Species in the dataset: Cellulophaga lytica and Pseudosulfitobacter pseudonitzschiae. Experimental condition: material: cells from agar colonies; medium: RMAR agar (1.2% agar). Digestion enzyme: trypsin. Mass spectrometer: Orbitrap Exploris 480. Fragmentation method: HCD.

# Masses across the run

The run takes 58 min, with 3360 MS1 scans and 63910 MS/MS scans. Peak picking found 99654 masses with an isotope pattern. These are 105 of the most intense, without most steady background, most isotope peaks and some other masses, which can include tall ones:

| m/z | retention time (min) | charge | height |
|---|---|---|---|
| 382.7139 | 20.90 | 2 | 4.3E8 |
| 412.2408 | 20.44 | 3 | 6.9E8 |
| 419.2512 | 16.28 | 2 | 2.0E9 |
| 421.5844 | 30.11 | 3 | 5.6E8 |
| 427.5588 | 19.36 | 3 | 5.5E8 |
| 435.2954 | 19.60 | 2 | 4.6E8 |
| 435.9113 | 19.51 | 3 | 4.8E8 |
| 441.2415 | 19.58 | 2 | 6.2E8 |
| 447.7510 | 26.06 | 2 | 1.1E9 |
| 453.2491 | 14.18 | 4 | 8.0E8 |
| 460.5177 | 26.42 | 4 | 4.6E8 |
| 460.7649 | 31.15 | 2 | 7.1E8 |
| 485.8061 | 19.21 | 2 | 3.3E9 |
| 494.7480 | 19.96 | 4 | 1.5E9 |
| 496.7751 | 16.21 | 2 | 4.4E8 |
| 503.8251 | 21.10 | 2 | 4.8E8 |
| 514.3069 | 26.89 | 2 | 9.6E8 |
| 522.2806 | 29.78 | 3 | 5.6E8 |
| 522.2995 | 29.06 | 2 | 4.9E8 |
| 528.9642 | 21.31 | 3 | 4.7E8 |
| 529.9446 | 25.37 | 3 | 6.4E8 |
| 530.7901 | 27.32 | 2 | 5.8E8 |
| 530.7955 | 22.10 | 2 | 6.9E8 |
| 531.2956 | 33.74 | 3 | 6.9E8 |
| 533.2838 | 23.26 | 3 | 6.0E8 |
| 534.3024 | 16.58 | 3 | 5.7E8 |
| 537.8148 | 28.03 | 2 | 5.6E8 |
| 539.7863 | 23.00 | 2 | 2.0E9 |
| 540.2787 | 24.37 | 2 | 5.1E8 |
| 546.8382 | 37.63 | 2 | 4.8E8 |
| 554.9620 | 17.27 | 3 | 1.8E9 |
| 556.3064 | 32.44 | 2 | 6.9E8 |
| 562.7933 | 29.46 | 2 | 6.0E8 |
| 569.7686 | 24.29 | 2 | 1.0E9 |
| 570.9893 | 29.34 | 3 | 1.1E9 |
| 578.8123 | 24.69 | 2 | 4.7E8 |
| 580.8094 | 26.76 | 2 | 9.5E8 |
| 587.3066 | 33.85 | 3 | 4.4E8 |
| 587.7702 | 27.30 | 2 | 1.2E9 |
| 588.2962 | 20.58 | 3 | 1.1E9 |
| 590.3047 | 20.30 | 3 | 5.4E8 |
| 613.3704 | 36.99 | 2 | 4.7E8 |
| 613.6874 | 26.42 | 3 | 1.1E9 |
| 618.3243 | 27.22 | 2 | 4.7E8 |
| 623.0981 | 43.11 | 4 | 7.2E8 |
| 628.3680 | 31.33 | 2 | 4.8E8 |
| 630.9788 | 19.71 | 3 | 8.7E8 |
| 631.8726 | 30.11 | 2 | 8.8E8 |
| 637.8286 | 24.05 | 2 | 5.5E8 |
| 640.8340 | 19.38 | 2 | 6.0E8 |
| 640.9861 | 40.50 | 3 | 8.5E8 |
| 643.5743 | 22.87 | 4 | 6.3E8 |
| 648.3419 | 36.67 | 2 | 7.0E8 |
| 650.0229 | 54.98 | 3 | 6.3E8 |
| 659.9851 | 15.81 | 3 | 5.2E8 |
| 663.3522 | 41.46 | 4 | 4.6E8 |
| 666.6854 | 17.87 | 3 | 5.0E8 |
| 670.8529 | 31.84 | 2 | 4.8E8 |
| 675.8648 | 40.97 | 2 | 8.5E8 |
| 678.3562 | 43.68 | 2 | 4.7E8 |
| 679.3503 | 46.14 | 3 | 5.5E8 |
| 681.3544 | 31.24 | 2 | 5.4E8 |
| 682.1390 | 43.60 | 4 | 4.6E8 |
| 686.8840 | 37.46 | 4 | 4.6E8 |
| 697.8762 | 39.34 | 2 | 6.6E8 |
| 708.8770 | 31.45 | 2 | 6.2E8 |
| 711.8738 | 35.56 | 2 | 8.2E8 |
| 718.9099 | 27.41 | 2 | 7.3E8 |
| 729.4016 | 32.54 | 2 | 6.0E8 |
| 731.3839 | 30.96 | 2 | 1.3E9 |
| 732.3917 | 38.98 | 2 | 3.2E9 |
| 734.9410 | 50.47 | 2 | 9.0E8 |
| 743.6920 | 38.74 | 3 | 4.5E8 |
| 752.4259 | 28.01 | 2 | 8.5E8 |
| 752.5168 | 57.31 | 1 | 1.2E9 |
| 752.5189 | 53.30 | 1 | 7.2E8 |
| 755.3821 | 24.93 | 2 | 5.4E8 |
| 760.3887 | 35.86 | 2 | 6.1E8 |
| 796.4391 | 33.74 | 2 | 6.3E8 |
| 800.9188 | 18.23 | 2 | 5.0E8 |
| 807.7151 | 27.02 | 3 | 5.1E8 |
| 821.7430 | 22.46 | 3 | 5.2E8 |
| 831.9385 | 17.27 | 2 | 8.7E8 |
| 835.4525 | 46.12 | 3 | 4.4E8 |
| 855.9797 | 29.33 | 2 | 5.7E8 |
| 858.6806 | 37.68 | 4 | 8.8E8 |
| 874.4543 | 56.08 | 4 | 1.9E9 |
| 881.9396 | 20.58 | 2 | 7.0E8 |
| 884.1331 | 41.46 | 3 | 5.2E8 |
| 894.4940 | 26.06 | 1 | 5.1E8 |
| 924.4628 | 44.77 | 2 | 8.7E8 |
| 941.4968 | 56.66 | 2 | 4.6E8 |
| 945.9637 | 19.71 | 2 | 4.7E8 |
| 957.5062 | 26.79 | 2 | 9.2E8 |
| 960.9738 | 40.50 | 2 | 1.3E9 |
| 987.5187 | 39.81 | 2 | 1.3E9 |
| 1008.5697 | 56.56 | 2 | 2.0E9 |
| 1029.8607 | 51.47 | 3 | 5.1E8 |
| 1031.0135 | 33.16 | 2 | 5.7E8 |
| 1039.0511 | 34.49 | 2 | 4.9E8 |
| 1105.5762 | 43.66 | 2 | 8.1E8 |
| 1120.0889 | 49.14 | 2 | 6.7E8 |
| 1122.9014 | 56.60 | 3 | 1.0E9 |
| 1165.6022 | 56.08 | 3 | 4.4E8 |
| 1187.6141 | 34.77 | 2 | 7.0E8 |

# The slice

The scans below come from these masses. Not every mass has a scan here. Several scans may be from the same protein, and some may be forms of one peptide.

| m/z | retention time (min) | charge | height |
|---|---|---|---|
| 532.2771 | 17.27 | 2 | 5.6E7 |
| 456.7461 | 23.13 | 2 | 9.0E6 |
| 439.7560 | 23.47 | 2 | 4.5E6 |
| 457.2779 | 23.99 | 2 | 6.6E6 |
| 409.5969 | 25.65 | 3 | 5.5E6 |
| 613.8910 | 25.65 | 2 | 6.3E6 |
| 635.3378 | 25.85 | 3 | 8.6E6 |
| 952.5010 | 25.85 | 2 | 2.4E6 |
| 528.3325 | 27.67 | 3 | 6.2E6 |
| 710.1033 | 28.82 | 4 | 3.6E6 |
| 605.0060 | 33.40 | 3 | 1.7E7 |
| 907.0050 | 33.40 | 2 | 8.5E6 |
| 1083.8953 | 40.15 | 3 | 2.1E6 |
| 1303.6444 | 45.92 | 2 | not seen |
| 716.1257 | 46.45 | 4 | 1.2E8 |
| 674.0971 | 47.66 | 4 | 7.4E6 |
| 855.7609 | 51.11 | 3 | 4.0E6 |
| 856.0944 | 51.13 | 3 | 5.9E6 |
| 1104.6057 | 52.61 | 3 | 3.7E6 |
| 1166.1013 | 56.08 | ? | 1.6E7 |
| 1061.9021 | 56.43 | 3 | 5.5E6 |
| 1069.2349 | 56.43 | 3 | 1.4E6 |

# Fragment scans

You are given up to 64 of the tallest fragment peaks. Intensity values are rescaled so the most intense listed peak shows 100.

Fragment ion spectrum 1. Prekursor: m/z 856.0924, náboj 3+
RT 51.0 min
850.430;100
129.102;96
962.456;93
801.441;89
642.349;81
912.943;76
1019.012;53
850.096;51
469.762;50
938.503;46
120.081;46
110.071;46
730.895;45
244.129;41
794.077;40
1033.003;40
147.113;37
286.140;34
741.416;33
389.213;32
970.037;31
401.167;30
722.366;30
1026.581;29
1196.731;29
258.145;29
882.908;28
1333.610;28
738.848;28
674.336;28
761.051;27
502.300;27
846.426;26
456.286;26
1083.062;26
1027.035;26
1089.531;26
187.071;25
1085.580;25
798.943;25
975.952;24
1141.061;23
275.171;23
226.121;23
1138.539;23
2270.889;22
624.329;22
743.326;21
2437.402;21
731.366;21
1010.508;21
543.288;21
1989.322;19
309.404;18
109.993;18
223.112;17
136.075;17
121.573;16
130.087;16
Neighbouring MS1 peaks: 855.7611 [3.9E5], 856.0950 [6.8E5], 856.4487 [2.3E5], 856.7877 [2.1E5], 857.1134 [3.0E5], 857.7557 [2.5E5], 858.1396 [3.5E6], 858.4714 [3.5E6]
Candidate sequences:
1) ADVDKLVNSFEDFFHGEILNQK selected as M+1 | very strong
Explained peaks:
- 110.071: H immonium
- 120.081: F immonium
- 129.102: y1-H2O
- 130.087: y1-NH3
- 147.113: y1
- 187.071: b2
- 244.129: int. DK
- 258.145: a3
- 275.171: y2
- 286.140: b3
- 389.213: y3
- 401.167: b4
- 469.762: y8++
- 502.300: y4
- 543.288: y9++
- 624.329: b6-H2O
- 642.349: b6
- 674.336: y11++
- 738.848: y12++
- 741.416: b7
- 801.441: y7
- 850.096: precursor-NH3+++
- 850.430: precursor-NH3+++ 13C
- 882.908: b15++
- 912.943: y15++
- 938.503: y8
- 962.456: y16++
- 975.952: b17++
- 1010.508: y17-NH3++
- 1019.012: y17++
- 1083.062: y18++
- 1085.580: y9
- 1333.610: b12

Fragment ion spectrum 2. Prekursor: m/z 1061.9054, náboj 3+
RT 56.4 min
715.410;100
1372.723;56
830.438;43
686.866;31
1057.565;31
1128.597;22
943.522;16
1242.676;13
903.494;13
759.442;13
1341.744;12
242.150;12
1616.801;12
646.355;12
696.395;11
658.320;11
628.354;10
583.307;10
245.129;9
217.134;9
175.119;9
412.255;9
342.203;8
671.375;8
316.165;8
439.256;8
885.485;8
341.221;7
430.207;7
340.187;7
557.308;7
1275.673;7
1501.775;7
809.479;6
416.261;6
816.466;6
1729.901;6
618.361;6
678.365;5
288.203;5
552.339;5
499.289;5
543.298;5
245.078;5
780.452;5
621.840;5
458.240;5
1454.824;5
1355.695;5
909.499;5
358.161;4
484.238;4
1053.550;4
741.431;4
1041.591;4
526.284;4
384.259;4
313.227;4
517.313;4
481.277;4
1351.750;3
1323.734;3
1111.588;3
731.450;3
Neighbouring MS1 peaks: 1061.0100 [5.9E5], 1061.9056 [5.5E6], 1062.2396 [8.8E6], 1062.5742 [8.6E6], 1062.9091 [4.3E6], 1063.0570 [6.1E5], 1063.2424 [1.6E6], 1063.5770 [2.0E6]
Candidate sequences:
1) AGIVASFIGSPELVILDEPFANLDPTTQIR | very strong
Explained peaks:
- 175.119: y1
- 217.134: int. PF-CO
- 242.150: b3
- 245.078: int. DE
- 245.129: int. PF
- 288.203: y2
- 316.165: int. PFA
- 340.187: int. PEL
- 341.221: b4
- 342.203: int. ELV
- 358.161: int. LDE
- 384.259: a5
- 412.255: b5
- 416.261: y3
- 430.207: int. PFAN
- 439.256: int. PELV
- 481.277: b6-H2O
- 499.289: b6
- 517.313: y4
- 552.339: int. PELVI
- 618.361: y5
- 628.354: b7-H2O
- 646.355: b7
- 658.320: int. PFANLD
- 686.866: y12++
- 715.410: y6
- 731.450: a8
- 741.431: b8-H2O
- 759.442: b8
- 816.466: b9
- 830.438: y7
- 885.485: b10-H2O
- 903.494: b10
- 943.522: y8
- 1057.565: y9
- 1111.588: b12-H2O
- 1128.597: y10
- 1242.676: b13
- 1275.673: y11
- 1323.734: b14-H2O
- 1341.744: b14
- 1355.695: y12-NH3
- 1372.723: y12
- 1454.824: b15
- 1501.775: y13
- 1616.801: y14

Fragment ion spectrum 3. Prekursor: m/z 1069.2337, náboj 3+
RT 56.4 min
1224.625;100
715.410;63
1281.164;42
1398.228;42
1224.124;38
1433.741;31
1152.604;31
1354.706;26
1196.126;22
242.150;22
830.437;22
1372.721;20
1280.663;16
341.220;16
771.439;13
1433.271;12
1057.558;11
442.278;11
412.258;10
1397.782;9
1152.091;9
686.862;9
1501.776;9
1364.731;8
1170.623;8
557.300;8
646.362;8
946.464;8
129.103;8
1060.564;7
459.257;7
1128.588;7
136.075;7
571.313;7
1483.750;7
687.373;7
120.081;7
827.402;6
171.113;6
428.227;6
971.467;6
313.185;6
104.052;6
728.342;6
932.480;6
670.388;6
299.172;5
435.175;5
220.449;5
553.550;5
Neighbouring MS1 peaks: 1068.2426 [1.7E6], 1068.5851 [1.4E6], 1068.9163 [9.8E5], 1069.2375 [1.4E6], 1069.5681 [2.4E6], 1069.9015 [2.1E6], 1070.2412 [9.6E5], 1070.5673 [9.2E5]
Candidate sequences:
1) AGIVASFIGSPELVILDEPFANLDPTTQIR and a sodium ion in place of a proton (+21.982 Da), position not fixed by the fragments | weak
Explained peaks:
- 120.081: F immonium
- 242.150: b3
- 299.172: int. ANL
- 341.220: b4
- 412.258: b5
- 646.362: b7
- 686.862: y12++
- 715.410: y6
- 830.437: y7
- 1057.558: y9
- 1128.588: y10
- 1152.091: y20++
- 1224.124: y22++
- 1224.625: y22++ 13C
- 1280.663: y23++
- 1281.164: y23++ 13C
- 1354.706: y12-H2O
- 1372.721: y12
- 1483.750: y13-H2O
- 1501.776: y13

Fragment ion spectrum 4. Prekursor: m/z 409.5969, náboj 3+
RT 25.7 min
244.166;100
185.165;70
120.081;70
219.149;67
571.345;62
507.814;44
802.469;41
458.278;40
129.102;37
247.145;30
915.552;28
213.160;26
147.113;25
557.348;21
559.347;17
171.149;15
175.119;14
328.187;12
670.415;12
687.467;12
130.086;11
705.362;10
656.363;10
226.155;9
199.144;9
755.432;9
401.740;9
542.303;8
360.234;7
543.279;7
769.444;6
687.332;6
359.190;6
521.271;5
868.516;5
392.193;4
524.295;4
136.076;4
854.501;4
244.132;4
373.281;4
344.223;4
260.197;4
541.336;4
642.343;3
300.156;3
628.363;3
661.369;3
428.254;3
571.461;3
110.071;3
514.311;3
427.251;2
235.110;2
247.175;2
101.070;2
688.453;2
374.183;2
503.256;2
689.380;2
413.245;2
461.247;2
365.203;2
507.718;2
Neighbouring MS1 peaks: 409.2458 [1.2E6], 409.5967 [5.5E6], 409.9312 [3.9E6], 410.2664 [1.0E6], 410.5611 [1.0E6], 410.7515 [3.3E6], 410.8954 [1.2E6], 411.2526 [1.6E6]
Candidate sequences:
1) IVVLDKGELIK | very strong
Explained peaks:
- 129.102: y1-H2O
- 130.086: y1-NH3
- 147.113: y1
- 185.165: a2
- 213.160: b2
- 260.197: y2
- 300.156: int. GEL
- 328.187: int. VLD
- 344.223: y6++
- 373.281: y3
- 401.740: y7++
- 428.254: int. KGEL
- 458.278: y8++
- 507.814: y9++
- 541.336: y5-H2O
- 557.348: y10++
- 559.347: y5
- 670.415: y6-NH3
- 802.469: y7
- 854.501: b8
- 915.552: y8

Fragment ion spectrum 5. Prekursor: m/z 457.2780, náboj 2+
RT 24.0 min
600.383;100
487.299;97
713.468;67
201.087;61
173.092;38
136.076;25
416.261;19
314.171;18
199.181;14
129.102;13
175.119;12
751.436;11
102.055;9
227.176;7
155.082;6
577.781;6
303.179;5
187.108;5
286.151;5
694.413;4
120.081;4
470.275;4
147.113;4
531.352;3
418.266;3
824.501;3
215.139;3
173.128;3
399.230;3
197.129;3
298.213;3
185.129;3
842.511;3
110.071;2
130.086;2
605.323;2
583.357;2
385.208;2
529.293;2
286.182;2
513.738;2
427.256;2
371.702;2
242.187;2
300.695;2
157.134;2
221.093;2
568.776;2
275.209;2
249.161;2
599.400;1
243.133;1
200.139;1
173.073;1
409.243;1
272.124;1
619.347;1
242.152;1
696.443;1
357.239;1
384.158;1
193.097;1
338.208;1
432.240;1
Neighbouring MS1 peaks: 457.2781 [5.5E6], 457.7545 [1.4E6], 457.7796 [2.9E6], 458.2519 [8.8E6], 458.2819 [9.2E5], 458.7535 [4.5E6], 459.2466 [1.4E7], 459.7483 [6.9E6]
Candidate sequences:
1) AELLAQLR | strong
2) AELLALQR | very weak
These differ by one swap of neighbours.
Explained peaks for the leading candidate:
- 102.055: E immonium
- 157.134: int. LA-CO
- 173.092: a2
- 175.119: y1
- 185.129: int. LA
- 199.181: int. LL-CO
- 201.087: b2
- 215.139: int. EL-CO
- 227.176: int. LL
- 242.152: int. QL
- 243.133: int. EL
- 298.213: int. LLA
- 300.695: y5++
- 314.171: b3
- 357.239: y6++
- 409.243: b4-H2O
- 416.261: y3
- 427.256: b4
- 470.275: y4-NH3
- 487.299: y4
- 583.357: y5-NH3
- 600.383: y5
- 696.443: y6-NH3
- 713.468: y6
- 824.501: y7-H2O
- 842.511: y7

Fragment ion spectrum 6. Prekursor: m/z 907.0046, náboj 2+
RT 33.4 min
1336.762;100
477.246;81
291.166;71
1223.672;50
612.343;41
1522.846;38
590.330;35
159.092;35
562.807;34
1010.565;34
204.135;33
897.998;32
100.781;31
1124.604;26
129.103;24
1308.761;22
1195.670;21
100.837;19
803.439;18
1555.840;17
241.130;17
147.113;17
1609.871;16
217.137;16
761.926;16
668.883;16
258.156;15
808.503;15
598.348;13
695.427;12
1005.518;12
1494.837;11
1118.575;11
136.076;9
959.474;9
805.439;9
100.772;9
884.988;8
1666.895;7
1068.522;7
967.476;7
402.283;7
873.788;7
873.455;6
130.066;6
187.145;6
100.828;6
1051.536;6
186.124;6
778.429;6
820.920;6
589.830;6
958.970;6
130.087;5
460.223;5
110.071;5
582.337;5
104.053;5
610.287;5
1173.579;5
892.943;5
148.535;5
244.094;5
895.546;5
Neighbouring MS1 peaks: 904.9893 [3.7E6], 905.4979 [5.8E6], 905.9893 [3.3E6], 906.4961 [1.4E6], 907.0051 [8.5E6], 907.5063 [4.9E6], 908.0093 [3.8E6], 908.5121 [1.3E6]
Candidate sequences:
1) TRPGGIILSDNVLWSGK | very strong
Explained peaks:
- 129.103: y1-H2O
- 130.087: y1-NH3
- 147.113: y1
- 159.092: W immonium
- 186.124: y2-H2O
- 204.135: y2
- 241.130: b2-NH3
- 258.156: b2
- 291.166: y3
- 460.223: y4-NH3
- 477.246: y4
- 562.807: b11++
- 582.337: b6
- 590.330: y5
- 612.343: b12++
- 668.883: b13++
- 695.427: b7
- 761.926: b14++
- 778.429: y15++
- 803.439: y7
- 805.439: b15++
- 808.503: b8
- 895.546: b9
- 897.998: precursor-H2O++
- 1010.565: b10
- 1118.575: y10
- 1124.604: b11
- 1223.672: b12
- 1308.761: a13
- 1336.762: b13
- 1494.837: a14
- 1522.846: b14
- 1555.840: y15
- 1609.871: b15
- 1666.895: b16

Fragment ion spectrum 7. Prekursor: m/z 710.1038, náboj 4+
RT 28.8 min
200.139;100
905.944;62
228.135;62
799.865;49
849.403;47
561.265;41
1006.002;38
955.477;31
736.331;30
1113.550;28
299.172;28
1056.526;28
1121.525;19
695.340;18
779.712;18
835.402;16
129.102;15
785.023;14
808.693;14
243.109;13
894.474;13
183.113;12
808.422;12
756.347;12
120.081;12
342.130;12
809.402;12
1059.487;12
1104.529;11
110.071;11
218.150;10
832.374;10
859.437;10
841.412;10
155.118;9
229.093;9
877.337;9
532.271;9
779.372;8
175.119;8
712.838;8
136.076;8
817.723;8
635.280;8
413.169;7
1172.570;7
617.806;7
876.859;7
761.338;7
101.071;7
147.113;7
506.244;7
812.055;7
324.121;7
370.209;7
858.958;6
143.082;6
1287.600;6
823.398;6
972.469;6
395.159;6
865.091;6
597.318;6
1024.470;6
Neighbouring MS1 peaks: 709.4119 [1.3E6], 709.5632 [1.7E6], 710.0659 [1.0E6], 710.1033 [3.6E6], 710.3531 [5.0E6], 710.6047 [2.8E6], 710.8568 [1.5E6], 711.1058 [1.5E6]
Candidate sequences:
1) NLAANQNTTVLVSSHDLSHVTEVCER | strong
Explained peaks:
- 101.071: Q immonium
- 110.071: H immonium
- 143.082: int. AA
- 175.119: y1
- 200.139: a2
- 228.135: b2
- 243.109: int. NQ
- 299.172: b3
- 370.209: b4
- 506.244: y4
- 635.280: y5
- 712.838: y12++
- 736.331: y6
- 756.347: y13++
- 799.865: y14++
- 809.402: b8-H2O
- 823.398: y22+++
- 835.402: y7
- 849.403: y15++
- 905.944: y16++
- 955.477: y17++
- 972.469: y8
- 1006.002: y18++
- 1056.526: y19++
- 1059.487: y9
- 1104.529: y20-H2O++
- 1113.550: y20++
- 1172.570: y10
- 1287.600: y11

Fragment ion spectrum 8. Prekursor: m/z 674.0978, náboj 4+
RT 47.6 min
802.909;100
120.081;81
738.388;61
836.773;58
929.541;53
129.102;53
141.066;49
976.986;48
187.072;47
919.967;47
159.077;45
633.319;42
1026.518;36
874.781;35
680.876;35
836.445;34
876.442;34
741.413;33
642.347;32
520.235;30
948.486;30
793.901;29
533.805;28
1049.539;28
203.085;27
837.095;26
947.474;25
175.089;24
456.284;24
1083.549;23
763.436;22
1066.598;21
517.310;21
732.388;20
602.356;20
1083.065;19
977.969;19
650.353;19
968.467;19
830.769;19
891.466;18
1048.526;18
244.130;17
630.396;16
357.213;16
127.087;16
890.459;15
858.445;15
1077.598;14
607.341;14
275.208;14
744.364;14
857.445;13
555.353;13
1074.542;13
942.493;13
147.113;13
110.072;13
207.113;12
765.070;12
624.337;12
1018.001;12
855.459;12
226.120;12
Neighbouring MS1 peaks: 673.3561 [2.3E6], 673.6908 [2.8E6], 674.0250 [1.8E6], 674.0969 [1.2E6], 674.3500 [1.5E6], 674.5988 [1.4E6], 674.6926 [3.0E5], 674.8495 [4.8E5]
Candidate sequences:
1) ADVDKLVNSFEDFFHGEILNQKK | very strong
Explained peaks:
- 110.072: H immonium
- 120.081: F immonium
- 129.102: y1-H2O
- 147.113: y1
- 159.077: a2
- 187.072: b2
- 244.130: int. DK
- 275.208: y2
- 357.213: int. DKL
- 456.284: int. VDKL
- 517.310: y4
- 533.805: y9++
- 607.341: y10++
- 624.337: b6-H2O
- 630.396: y5
- 642.347: b6
- 680.876: y11++
- 738.388: y12++
- 741.413: b7
- 765.070: y19+++
- 793.901: y13-H2O++
- 802.909: y13++
- 836.445: y21+++
- 836.773: y21+++ 13C
- 855.459: b8
- 874.781: y22+++
- 876.442: y14++
- 919.967: y15++
- 929.541: y8
- 942.493: b9
- 968.467: y16-NH3++
- 976.986: y16++
- 1018.001: y17-NH3++
- 1026.518: y17++
- 1066.598: y9
- 1074.542: y18-NH3++
- 1083.065: y18++
Likely also present: AMLEDIAILTGGTVISEER [z=3] - b2 203.085, y4 520.235, y5 633.319, y6 732.388, b7 744.364, b8 857.445, y8 890.459, y10 1048.526

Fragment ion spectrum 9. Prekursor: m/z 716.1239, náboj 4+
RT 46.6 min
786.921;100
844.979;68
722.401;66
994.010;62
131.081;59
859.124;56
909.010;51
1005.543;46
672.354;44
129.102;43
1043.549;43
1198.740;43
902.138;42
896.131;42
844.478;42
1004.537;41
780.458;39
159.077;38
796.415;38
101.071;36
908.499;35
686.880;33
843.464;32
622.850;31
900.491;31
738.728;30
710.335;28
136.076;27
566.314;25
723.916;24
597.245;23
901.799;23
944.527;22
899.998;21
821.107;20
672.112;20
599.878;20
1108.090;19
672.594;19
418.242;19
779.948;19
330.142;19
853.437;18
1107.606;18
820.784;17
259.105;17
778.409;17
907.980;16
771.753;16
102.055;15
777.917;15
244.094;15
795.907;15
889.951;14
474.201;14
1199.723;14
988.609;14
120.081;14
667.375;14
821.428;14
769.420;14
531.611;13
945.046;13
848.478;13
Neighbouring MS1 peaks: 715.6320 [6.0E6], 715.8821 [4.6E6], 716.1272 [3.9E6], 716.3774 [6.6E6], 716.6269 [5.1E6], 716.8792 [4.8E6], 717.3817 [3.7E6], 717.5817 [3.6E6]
Candidate sequences: none found

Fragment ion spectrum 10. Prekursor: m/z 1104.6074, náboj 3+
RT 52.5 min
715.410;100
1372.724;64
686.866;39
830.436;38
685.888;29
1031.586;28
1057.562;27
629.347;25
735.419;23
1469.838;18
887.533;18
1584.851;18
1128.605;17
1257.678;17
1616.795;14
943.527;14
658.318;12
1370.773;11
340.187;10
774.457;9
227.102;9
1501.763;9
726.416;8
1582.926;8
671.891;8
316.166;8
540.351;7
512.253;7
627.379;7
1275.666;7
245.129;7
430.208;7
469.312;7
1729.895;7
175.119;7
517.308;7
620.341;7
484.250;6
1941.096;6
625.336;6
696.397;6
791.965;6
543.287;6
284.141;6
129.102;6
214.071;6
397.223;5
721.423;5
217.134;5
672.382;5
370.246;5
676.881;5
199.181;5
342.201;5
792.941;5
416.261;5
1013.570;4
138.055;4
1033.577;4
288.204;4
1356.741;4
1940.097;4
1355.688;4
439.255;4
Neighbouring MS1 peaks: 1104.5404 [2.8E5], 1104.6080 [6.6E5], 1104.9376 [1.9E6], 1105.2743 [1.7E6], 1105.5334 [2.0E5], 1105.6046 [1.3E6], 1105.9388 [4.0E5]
Against scan 2, this peptide measures about 128.11 Da heavier. Recurring here: scan 2's y8, y9, y10, y11, y12, y12++, y13 and y14. Shifted by that mass: scan 2's b3 to 370.246 (b4 here), b5 to 540.351 (b6 here), b7 to 774.457 (b8 here), b8 to 887.533 (b9 here), b10 to 1031.586 (b11 here).
Candidate sequences:
1) KAGIVASFIGSPELVILDEPFANLDPTTQIR | very strong
Explained peaks:
- 175.119: y1
- 217.134: int. PF-CO
- 227.102: int. PE
- 245.129: int. PF
- 288.204: y2
- 316.166: int. PFA
- 340.187: int. PEL
- 342.201: int. ELV
- 370.246: b4
- 416.261: y3
- 430.208: int. PFAN
- 439.255: int. PELV
- 469.312: b5
- 517.308: y4
- 540.351: b6
- 620.341: b13-H2O++
- 627.379: b7
- 629.347: b13++
- 658.318: int. PFANLD
- 676.881: b14-H2O++
- 685.888: b14++
- 686.866: y12++
- 715.410: y6
- 726.416: b15-H2O++
- 735.419: b15++
- 774.457: b8
- 791.965: b16++
- 830.436: y7
- 887.533: b9
- 943.527: y8
- 1013.570: b11-H2O
- 1031.586: b11
- 1057.562: y9
- 1128.605: y10
- 1257.678: b13
- 1275.666: y11
- 1355.688: y12-NH3
- 1370.773: b14
- 1372.724: y12
- 1469.838: b15
- 1501.763: y13
- 1582.926: b16
- 1616.795: y14
- 1729.895: y15
- 1940.097: b19
- 1941.096: b19 13C

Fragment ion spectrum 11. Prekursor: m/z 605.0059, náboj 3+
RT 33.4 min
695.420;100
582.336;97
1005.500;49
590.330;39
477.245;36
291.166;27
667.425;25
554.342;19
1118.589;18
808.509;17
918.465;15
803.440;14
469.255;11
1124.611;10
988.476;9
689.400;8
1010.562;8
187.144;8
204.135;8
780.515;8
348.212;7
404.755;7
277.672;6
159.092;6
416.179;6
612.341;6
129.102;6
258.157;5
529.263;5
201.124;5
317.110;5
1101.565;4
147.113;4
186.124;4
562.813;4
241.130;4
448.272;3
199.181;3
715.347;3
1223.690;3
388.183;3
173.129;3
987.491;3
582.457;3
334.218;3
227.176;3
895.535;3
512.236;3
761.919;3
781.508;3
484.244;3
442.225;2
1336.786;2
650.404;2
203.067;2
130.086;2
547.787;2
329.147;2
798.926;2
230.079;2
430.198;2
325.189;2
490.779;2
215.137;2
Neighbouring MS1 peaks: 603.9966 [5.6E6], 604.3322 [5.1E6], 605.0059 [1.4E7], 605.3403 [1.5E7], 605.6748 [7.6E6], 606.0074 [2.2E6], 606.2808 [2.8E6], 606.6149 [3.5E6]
The same neutral mass as scan 6, at another charge and at about the same time. Shared peaks include scan 6's b14++, y1, y2, y3, y4, y5, y7 and y10.
Candidate sequences:
1) TRPGGIILSDNVLWSGK | very strong
Explained peaks:
- 129.102: y1-H2O
- 130.086: y1-NH3
- 147.113: y1
- 159.092: W immonium
- 173.129: int. LS-CO
- 186.124: y2-H2O
- 199.181: int. II-CO
- 201.124: int. LS
- 203.067: int. SD
- 204.135: y2
- 227.176: int. II
- 230.079: int. DN
- 241.130: b2-NH3
- 258.157: b2
- 291.166: y3
- 317.110: int. SDN
- 325.189: int. PGGI
- 329.147: int. DNV
- 348.212: b7++
- 404.755: b8++
- 416.179: int. SDNV
- 448.272: b9++
- 469.255: b5
- 477.245: y4
- 554.342: a6
- 562.813: b11++
- 582.336: b6
- 590.330: y5
- 612.341: b12++
- 667.425: a7
- 689.400: y6
- 695.420: b7
- 761.919: b14++
- 780.515: a8
- 803.440: y7
- 808.509: b8
- 895.535: b9
- 918.465: y8
- 987.491: y9-H2O
- 988.476: y9-NH3
- 1005.500: y9
- 1010.562: b10
- 1101.565: y10-NH3
- 1118.589: y10
- 1124.611: b11
- 1223.690: b12

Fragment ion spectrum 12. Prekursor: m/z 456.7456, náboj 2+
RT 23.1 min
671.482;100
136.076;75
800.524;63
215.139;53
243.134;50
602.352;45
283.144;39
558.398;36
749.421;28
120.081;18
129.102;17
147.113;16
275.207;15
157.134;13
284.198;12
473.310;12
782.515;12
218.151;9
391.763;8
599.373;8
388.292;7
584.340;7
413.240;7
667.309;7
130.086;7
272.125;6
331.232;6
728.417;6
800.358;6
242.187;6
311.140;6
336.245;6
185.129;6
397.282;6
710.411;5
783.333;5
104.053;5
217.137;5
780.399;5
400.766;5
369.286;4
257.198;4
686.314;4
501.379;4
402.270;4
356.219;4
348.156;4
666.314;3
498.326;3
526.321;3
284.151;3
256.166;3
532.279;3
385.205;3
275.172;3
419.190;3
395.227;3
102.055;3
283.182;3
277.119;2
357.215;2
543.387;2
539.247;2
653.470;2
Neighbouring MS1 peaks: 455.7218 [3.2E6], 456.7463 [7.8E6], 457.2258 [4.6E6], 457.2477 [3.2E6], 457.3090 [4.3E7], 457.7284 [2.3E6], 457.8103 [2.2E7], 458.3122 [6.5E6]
Candidate sequences:
1) YFEAALAK | very strong
Explained peaks:
- 102.055: E immonium
- 120.081: F immonium
- 129.102: y1-H2O
- 130.086: y1-NH3
- 136.076: Y immonium
- 147.113: y1
- 218.151: y2
- 256.166: int. AAL
- 272.125: int. EAA
- 283.144: a2
- 311.140: b2
- 331.232: y3
- 348.156: int. FEA
- 402.270: y4
- 419.190: int. FEAA
- 473.310: y5
- 584.340: y6-H2O
- 602.352: y6
- 749.421: y7

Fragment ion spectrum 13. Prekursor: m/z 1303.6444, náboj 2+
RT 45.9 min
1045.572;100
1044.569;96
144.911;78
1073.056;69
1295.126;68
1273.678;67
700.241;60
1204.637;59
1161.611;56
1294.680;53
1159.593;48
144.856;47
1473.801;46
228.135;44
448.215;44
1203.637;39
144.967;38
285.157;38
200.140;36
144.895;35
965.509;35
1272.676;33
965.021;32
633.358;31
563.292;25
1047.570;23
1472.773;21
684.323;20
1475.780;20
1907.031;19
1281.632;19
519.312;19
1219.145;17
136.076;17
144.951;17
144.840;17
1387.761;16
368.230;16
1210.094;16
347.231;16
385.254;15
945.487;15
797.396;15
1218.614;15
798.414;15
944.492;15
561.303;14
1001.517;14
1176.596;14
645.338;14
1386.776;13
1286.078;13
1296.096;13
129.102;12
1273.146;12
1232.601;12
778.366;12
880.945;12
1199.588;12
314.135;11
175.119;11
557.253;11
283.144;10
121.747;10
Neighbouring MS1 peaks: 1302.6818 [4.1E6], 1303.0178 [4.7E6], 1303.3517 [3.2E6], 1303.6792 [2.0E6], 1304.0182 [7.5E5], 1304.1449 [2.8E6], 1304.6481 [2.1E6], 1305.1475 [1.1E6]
Candidate sequences: no confident match

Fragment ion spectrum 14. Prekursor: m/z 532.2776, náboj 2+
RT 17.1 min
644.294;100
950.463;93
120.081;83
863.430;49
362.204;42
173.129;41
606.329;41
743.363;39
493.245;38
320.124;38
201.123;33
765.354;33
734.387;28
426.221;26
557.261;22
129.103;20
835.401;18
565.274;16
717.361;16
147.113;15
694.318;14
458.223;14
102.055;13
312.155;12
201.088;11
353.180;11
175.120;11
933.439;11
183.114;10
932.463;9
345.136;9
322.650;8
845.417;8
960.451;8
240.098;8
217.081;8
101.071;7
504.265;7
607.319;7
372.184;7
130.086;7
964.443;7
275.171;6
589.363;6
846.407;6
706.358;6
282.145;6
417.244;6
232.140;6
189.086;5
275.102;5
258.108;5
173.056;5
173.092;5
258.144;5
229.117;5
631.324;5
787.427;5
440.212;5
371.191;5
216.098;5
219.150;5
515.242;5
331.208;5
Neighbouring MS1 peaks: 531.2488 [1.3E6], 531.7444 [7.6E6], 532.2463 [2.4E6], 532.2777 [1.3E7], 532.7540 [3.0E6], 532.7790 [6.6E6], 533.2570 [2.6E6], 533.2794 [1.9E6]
Candidate sequences: no confident match
Several fragments fit a peptide of similar m/z: DGFVSMGHGR [z=2] - b2 173.056, y1 175.120, y2 232.140, b3 320.124, y4 426.221, y5 557.261, y6 644.294, y7 743.363

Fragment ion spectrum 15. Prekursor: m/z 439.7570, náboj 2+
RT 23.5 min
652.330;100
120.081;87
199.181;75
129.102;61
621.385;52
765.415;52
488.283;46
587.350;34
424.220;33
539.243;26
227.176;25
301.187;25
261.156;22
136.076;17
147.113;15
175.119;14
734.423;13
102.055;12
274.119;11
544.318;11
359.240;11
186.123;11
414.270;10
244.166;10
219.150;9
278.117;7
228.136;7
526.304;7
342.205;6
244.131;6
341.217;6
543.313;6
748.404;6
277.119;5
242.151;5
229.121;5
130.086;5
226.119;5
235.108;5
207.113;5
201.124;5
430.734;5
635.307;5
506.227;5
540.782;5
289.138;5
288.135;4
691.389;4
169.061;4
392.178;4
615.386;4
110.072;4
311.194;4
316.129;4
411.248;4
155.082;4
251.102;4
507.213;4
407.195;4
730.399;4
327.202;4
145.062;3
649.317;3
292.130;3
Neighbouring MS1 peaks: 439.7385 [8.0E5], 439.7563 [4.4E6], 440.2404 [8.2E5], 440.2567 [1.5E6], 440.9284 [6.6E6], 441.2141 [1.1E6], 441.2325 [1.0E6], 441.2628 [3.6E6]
Candidate sequences:
1) ILLDYNK | strong
Explained peaks:
- 129.102: y1-H2O
- 130.086: y1-NH3
- 136.076: Y immonium
- 147.113: y1
- 199.181: a2
- 227.176: b2
- 244.131: y2-NH3
- 261.156: y2
- 342.205: int. LLD
- 392.178: int. LDY
- 407.195: y3-NH3
- 424.220: y3
- 506.227: int. LDYN
- 539.243: y4
- 635.307: y5-NH3
- 652.330: y5
- 765.415: y6
Likely also present: GSFVEIAR [z=2] - b2 145.062, y1 175.119, b3 292.130, y3 359.240, y4 488.283, y5 587.350, y6 734.423

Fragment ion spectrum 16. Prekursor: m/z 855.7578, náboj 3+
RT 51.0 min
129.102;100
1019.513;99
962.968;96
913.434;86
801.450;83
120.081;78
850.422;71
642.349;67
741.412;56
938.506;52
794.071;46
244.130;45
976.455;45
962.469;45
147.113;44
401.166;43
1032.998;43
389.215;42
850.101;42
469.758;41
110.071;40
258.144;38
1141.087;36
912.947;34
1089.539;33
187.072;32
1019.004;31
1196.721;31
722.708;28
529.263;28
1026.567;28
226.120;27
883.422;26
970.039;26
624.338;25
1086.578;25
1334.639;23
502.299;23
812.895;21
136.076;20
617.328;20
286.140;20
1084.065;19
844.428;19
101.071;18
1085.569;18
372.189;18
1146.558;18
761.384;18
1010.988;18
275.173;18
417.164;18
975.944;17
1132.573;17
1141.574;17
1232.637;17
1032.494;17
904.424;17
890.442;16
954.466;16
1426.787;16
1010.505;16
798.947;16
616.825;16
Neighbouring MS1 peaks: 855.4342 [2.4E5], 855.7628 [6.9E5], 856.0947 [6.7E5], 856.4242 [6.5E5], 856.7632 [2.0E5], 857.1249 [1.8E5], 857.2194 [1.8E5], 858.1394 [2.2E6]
Relative to scan 8, the neutral mass is about 128.11 Da lighter. Shared peaks include scan 8's b2, b6, b7 and y1. Shifted by that mass, divided by the ion's charge: scan 8's y9 to 938.506 (y8 here), y9++ to 469.758 (y8++ here), y11++ to 616.825 (y10++ here), y16++ to 912.947 (y15++ here), y17++ to 962.469 (y16++ here).
Candidate sequences:
1) ADVDKLVNSFEDFFHGEILNQK | very strong
Explained peaks:
- 101.071: Q immonium
- 110.071: H immonium
- 120.081: F immonium
- 129.102: y1-H2O
- 147.113: y1
- 187.072: b2
- 244.130: int. DK
- 258.144: a3
- 275.173: y2
- 286.140: b3
- 372.189: y3-NH3
- 389.215: y3
- 401.166: b4
- 469.758: y8++
- 502.299: y4
- 529.263: b5
- 616.825: y10++
- 617.328: y10++ 13C
- 624.338: b6-H2O
- 642.349: b6
- 741.412: b7
- 801.450: y7
- 904.424: y15-NH3++
- 912.947: y15++
- 938.506: y8
- 962.469: y16++
- 962.968: y16++ 13C
- 975.944: b17++
- 1010.505: y17-NH3++
- 1019.004: y17++
- 1032.494: b18++
- 1085.569: y9
- 1086.578: y9 13C
- 1089.539: b10
- 1232.637: y10

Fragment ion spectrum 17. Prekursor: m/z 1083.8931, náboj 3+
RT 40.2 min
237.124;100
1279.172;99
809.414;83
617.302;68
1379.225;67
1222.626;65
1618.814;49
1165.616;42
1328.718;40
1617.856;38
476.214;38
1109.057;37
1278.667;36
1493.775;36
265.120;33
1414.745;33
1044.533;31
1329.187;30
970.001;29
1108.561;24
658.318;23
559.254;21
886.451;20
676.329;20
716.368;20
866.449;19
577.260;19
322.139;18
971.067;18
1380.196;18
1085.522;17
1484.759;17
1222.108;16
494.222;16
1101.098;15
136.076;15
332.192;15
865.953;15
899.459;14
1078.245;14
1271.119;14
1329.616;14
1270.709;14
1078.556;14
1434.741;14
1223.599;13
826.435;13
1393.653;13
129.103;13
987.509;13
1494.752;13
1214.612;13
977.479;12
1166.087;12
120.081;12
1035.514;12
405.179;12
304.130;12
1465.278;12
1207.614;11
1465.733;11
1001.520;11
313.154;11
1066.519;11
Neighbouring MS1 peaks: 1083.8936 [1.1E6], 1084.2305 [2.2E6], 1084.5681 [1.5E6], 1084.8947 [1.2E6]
Candidate sequences:
1) TYGTATVLNIENLEIPKGQC[+71.0371]FGLVGNNGAGK | strong
Explained peaks:
- 120.081: F immonium
- 129.103: y1-H2O
- 136.076: Y immonium
- 237.124: a2
- 265.120: b2
- 304.130: b3-H2O
- 322.139: b3
- 332.192: y4
- 405.179: b4-H2O
- 476.214: b5-H2O
- 494.222: b5
- 577.260: b6-H2O
- 617.302: y7
- 676.329: b7-H2O
- 716.368: y8
- 809.414: y16++
- 865.953: y17++
- 866.449: y17++ 13C
- 1035.514: y20-NH3++
- 1108.561: y21++
- 1109.057: b20++
- 1222.108: y23++
- 1278.667: y24++
- 1279.172: y24++ 13C
- 1484.759: y29-NH3++

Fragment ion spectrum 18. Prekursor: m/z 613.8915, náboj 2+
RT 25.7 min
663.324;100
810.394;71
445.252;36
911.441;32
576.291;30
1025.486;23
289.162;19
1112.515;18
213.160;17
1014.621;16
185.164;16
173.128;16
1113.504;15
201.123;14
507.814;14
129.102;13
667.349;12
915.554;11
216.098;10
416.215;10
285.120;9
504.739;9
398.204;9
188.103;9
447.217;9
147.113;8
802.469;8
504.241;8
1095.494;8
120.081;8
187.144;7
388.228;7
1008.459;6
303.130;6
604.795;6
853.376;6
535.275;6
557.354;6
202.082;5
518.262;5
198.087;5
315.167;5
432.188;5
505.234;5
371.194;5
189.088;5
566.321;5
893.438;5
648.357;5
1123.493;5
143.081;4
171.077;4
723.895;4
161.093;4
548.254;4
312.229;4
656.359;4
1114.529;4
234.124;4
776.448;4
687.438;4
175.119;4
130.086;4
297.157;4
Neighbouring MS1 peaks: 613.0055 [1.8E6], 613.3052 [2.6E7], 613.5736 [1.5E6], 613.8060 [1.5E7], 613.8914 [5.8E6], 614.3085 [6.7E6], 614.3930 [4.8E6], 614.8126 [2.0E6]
The same neutral mass as scan 4, at another charge and at about the same time. Shared peaks include scan 4's b2, y1, y7, y8, y9++ and y10++.
Candidate sequences:
1) IVVLDKGELIK | strong
Explained peaks:
- 129.102: y1-H2O
- 130.086: y1-NH3
- 147.113: y1
- 185.164: a2
- 213.160: b2
- 312.229: b3
- 507.814: y9++
- 557.354: y10++
- 687.438: y6
- 802.469: y7
- 915.554: y8
- 1014.621: y9

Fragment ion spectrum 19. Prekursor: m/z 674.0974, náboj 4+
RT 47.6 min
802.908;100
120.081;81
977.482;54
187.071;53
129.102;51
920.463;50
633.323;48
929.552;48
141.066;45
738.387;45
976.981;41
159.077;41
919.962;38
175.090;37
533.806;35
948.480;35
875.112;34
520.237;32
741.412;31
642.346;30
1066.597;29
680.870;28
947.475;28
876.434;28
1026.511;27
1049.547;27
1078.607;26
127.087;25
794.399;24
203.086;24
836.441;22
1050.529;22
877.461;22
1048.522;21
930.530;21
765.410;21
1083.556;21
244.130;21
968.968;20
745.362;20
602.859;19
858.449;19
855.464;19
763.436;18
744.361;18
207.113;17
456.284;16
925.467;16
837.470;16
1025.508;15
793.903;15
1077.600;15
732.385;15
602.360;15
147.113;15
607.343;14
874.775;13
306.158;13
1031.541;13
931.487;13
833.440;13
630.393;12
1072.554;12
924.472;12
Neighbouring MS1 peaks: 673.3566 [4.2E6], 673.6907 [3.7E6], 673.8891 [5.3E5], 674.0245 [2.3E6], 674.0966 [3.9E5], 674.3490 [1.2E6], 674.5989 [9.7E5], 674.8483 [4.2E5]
Same precursor as scan 8 and at about the same time. Shared peaks include scan 8's y12++, y13++, y14++, y15++, y16++, y17++, y21+++ and y22+++.
Candidate sequences:
1) ADVDKLVNSFEDFFHGEILNQKK | very strong
Explained peaks:
- 120.081: F immonium
- 129.102: y1-H2O
- 147.113: y1
- 159.077: a2
- 187.071: b2
- 244.130: int. DK
- 456.284: int. VDKL
- 533.806: y9++
- 607.343: y10++
- 630.393: y5
- 642.346: b6
- 680.870: y11++
- 738.387: y12++
- 741.412: b7
- 793.903: y13-H2O++
- 794.399: y13-NH3++
- 802.908: y13++
- 836.441: y21+++
- 855.464: b8
- 874.775: y22+++
- 875.112: y22+++ 13C
- 876.434: y14++
- 919.962: y15++
- 920.463: y15++ 13C
- 924.472: b9-H2O
- 925.467: b9-NH3
- 929.552: y8
- 976.981: y16++
- 977.482: y16++ 13C
- 1026.511: y17++
- 1066.597: y9
Likely also present: AMLEDIAILTGGTVISEER [z=3] - b2 203.086, y4 520.237, y5 633.323, y6 732.385, b7 744.361, y7 833.440, y9 947.475, y10 1048.522

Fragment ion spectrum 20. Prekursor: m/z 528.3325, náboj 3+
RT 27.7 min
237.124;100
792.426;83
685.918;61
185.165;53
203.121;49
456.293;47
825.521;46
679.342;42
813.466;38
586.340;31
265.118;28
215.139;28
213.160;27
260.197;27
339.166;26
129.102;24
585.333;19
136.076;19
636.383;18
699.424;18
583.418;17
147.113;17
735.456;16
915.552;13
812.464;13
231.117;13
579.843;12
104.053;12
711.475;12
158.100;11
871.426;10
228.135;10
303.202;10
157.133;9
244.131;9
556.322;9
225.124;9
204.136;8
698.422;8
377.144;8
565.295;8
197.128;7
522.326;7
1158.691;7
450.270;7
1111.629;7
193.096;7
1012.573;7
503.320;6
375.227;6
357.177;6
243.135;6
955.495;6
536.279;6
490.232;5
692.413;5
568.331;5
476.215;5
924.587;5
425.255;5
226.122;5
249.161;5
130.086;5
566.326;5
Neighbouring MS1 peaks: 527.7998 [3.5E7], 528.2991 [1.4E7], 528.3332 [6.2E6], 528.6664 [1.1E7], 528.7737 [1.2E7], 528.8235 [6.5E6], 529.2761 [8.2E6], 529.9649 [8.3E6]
Relative to scan 4, this peptide measures about 356.21 Da heavier. Shared peaks include that scan's b2, y1 and y2. Shifted by that mass, divided by the ion's charge: that scan's y5 to 915.552 (y8 here), y6++ to 522.326 (y9++ here), y7++ to 579.843 (y10++ here), y8++ to 636.383 (y11++ here), y9++ to 685.918 (y12++ here).
Candidate sequences:
1) IVVLDKGELIKDIK | very strong
Explained peaks:
- 129.102: y1-H2O
- 130.086: y1-NH3
- 147.113: y1
- 185.165: a2
- 213.160: b2
- 260.197: y2
- 375.227: y3
- 503.320: y4
- 522.326: y9++
- 579.843: y10++
- 636.383: y11++
- 685.918: y12++
- 711.475: y6-H2O
- 735.456: y13++
- 915.552: y8
Likely also present: TYINDFVGK [z=2] - y2 204.136, b2 265.118, y3 303.202, y4 450.270, y6 679.342, y7 792.426, y8 955.495

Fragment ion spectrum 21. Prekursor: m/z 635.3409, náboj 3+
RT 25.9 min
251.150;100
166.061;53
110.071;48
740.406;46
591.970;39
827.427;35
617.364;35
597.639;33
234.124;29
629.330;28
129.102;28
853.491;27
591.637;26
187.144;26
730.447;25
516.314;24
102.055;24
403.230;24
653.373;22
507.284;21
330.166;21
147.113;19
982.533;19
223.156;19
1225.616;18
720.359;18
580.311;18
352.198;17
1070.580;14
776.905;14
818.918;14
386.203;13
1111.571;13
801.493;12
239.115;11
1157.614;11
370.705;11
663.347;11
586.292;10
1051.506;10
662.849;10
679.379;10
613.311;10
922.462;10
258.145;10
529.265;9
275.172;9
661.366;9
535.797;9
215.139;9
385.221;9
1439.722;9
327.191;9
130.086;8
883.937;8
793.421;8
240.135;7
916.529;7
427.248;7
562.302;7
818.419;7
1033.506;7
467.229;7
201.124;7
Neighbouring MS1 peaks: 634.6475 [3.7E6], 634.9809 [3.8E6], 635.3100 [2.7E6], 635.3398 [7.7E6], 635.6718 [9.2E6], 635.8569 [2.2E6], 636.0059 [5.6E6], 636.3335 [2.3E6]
Candidate sequences:
1) LHTIDVNEELSHIQQK | strong
Explained peaks:
- 102.055: E immonium
- 110.071: H immonium
- 129.102: y1-H2O
- 130.086: y1-NH3
- 147.113: y1
- 187.144: int. TI-CO
- 201.124: int. LS
- 215.139: int. TI
- 223.156: a2
- 239.115: int. HT
- 251.150: b2
- 258.145: y2-NH3
- 275.172: y2
- 327.191: y5++
- 330.166: int. TID
- 352.198: b3
- 370.705: y6++
- 385.221: y3-H2O
- 386.203: y3-NH3
- 403.230: y3
- 427.248: y7++
- 467.229: int. HTID
- 516.314: y4
- 562.302: b5-H2O
- 580.311: b5
- 597.639: y15+++
- 613.311: y10++
- 629.330: precursor-H2O+++
- 653.373: y5
- 661.366: b6-H2O
- 662.849: y11++
- 663.347: y11++ 13C
- 679.379: b6
- 720.359: y12++
- 740.406: y6
- 776.905: y13++
- 793.421: b7
- 818.419: y14-H2O++
- 818.918: y14-NH3++
- 827.427: y14++
- 853.491: y7
- 922.462: b8
- 982.533: y8
- 1051.506: b9
- 1111.571: y9
- 1225.616: y10
- 1439.722: y12

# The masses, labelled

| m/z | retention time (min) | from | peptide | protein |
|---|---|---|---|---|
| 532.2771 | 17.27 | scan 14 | unknown | - |
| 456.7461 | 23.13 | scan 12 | YFEAALAK | Caffeoyl-CoA O-methyltransferase (F0RAP0) |
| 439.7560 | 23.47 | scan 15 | ILLDYNK | Caffeoyl-CoA O-methyltransferase (F0RAP0) |
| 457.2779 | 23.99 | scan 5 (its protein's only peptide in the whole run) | AELLAQLR | DUF6878 domain-containing protein (A0A073IWE7) (rests on one peptide) |
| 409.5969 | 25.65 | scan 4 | IVVLDKGELIK | ABC transporter related protein (F0RHU6) |
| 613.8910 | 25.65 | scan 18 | IVVLDKGELIK | ABC transporter related protein (F0RHU6) |
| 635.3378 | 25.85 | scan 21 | LHTIDVNEELSHIQQK | Caffeoyl-CoA O-methyltransferase (F0RAP0) |
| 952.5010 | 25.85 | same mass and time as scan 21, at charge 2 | LHTIDVNEELSHIQQK | Caffeoyl-CoA O-methyltransferase (F0RAP0) |
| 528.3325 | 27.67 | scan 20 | IVVLDKGELIKDIK | ABC transporter related protein (F0RHU6) |
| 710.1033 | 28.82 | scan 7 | NLAANQNTTVLVSSHDLSHVTEVCER | ABC transporter related protein (F0RHU6) |
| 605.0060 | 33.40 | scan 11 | TRPGGIILSDNVLWSGK | Caffeoyl-CoA O-methyltransferase (F0RAP0) |
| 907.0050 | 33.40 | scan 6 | TRPGGIILSDNVLWSGK | Caffeoyl-CoA O-methyltransferase (F0RAP0) |
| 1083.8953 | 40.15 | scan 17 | TYGTATVLNIENLEIPKGQC[+71.0371]FGLVGNNGAGK | ABC transporter related protein (F0RHU6) |
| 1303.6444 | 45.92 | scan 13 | unknown | - |
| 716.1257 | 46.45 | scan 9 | unknown | - |
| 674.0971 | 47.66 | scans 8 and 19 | ADVDKLVNSFEDFFHGEILNQKK | ABC transporter related protein (F0RHU6) |
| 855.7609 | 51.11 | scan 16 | ADVDKLVNSFEDFFHGEILNQK | ABC transporter related protein (F0RHU6) |
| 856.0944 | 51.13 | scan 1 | ADVDKLVNSFEDFFHGEILNQK selected as M+1 | ABC transporter related protein (F0RHU6) |
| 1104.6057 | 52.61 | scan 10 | KAGIVASFIGSPELVILDEPFANLDPTTQIR | ABC transporter related protein (F0RHU6) |
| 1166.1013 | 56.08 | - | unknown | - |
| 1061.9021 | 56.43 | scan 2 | AGIVASFIGSPELVILDEPFANLDPTTQIR | ABC transporter related protein (F0RHU6) |
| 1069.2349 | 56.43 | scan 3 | AGIVASFIGSPELVILDEPFANLDPTTQIR with a sodium ion in place of a proton (+21.982 Da) (unlocalised) (only a guess) | ABC transporter related protein (F0RHU6), if the peptide is right |

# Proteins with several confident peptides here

- Scans 1, 2, 4, 7, 8, 10, 16, 17, 18, 19 and 20: 8 peptides of ABC transporter related protein (Celly_1383, F0RHU6). These scans cover residues 10-40, 106-128, 140-170 and 177-216 of its 246 residues. Scan 3 may belong here too.
- Scans 6, 11, 12, 15 and 21: 4 peptides of Caffeoyl-CoA O-methyltransferase (Celly_0598, F0RAP0). These scans cover residues 85-100, 144-168 and 182-188 of its 213 residues.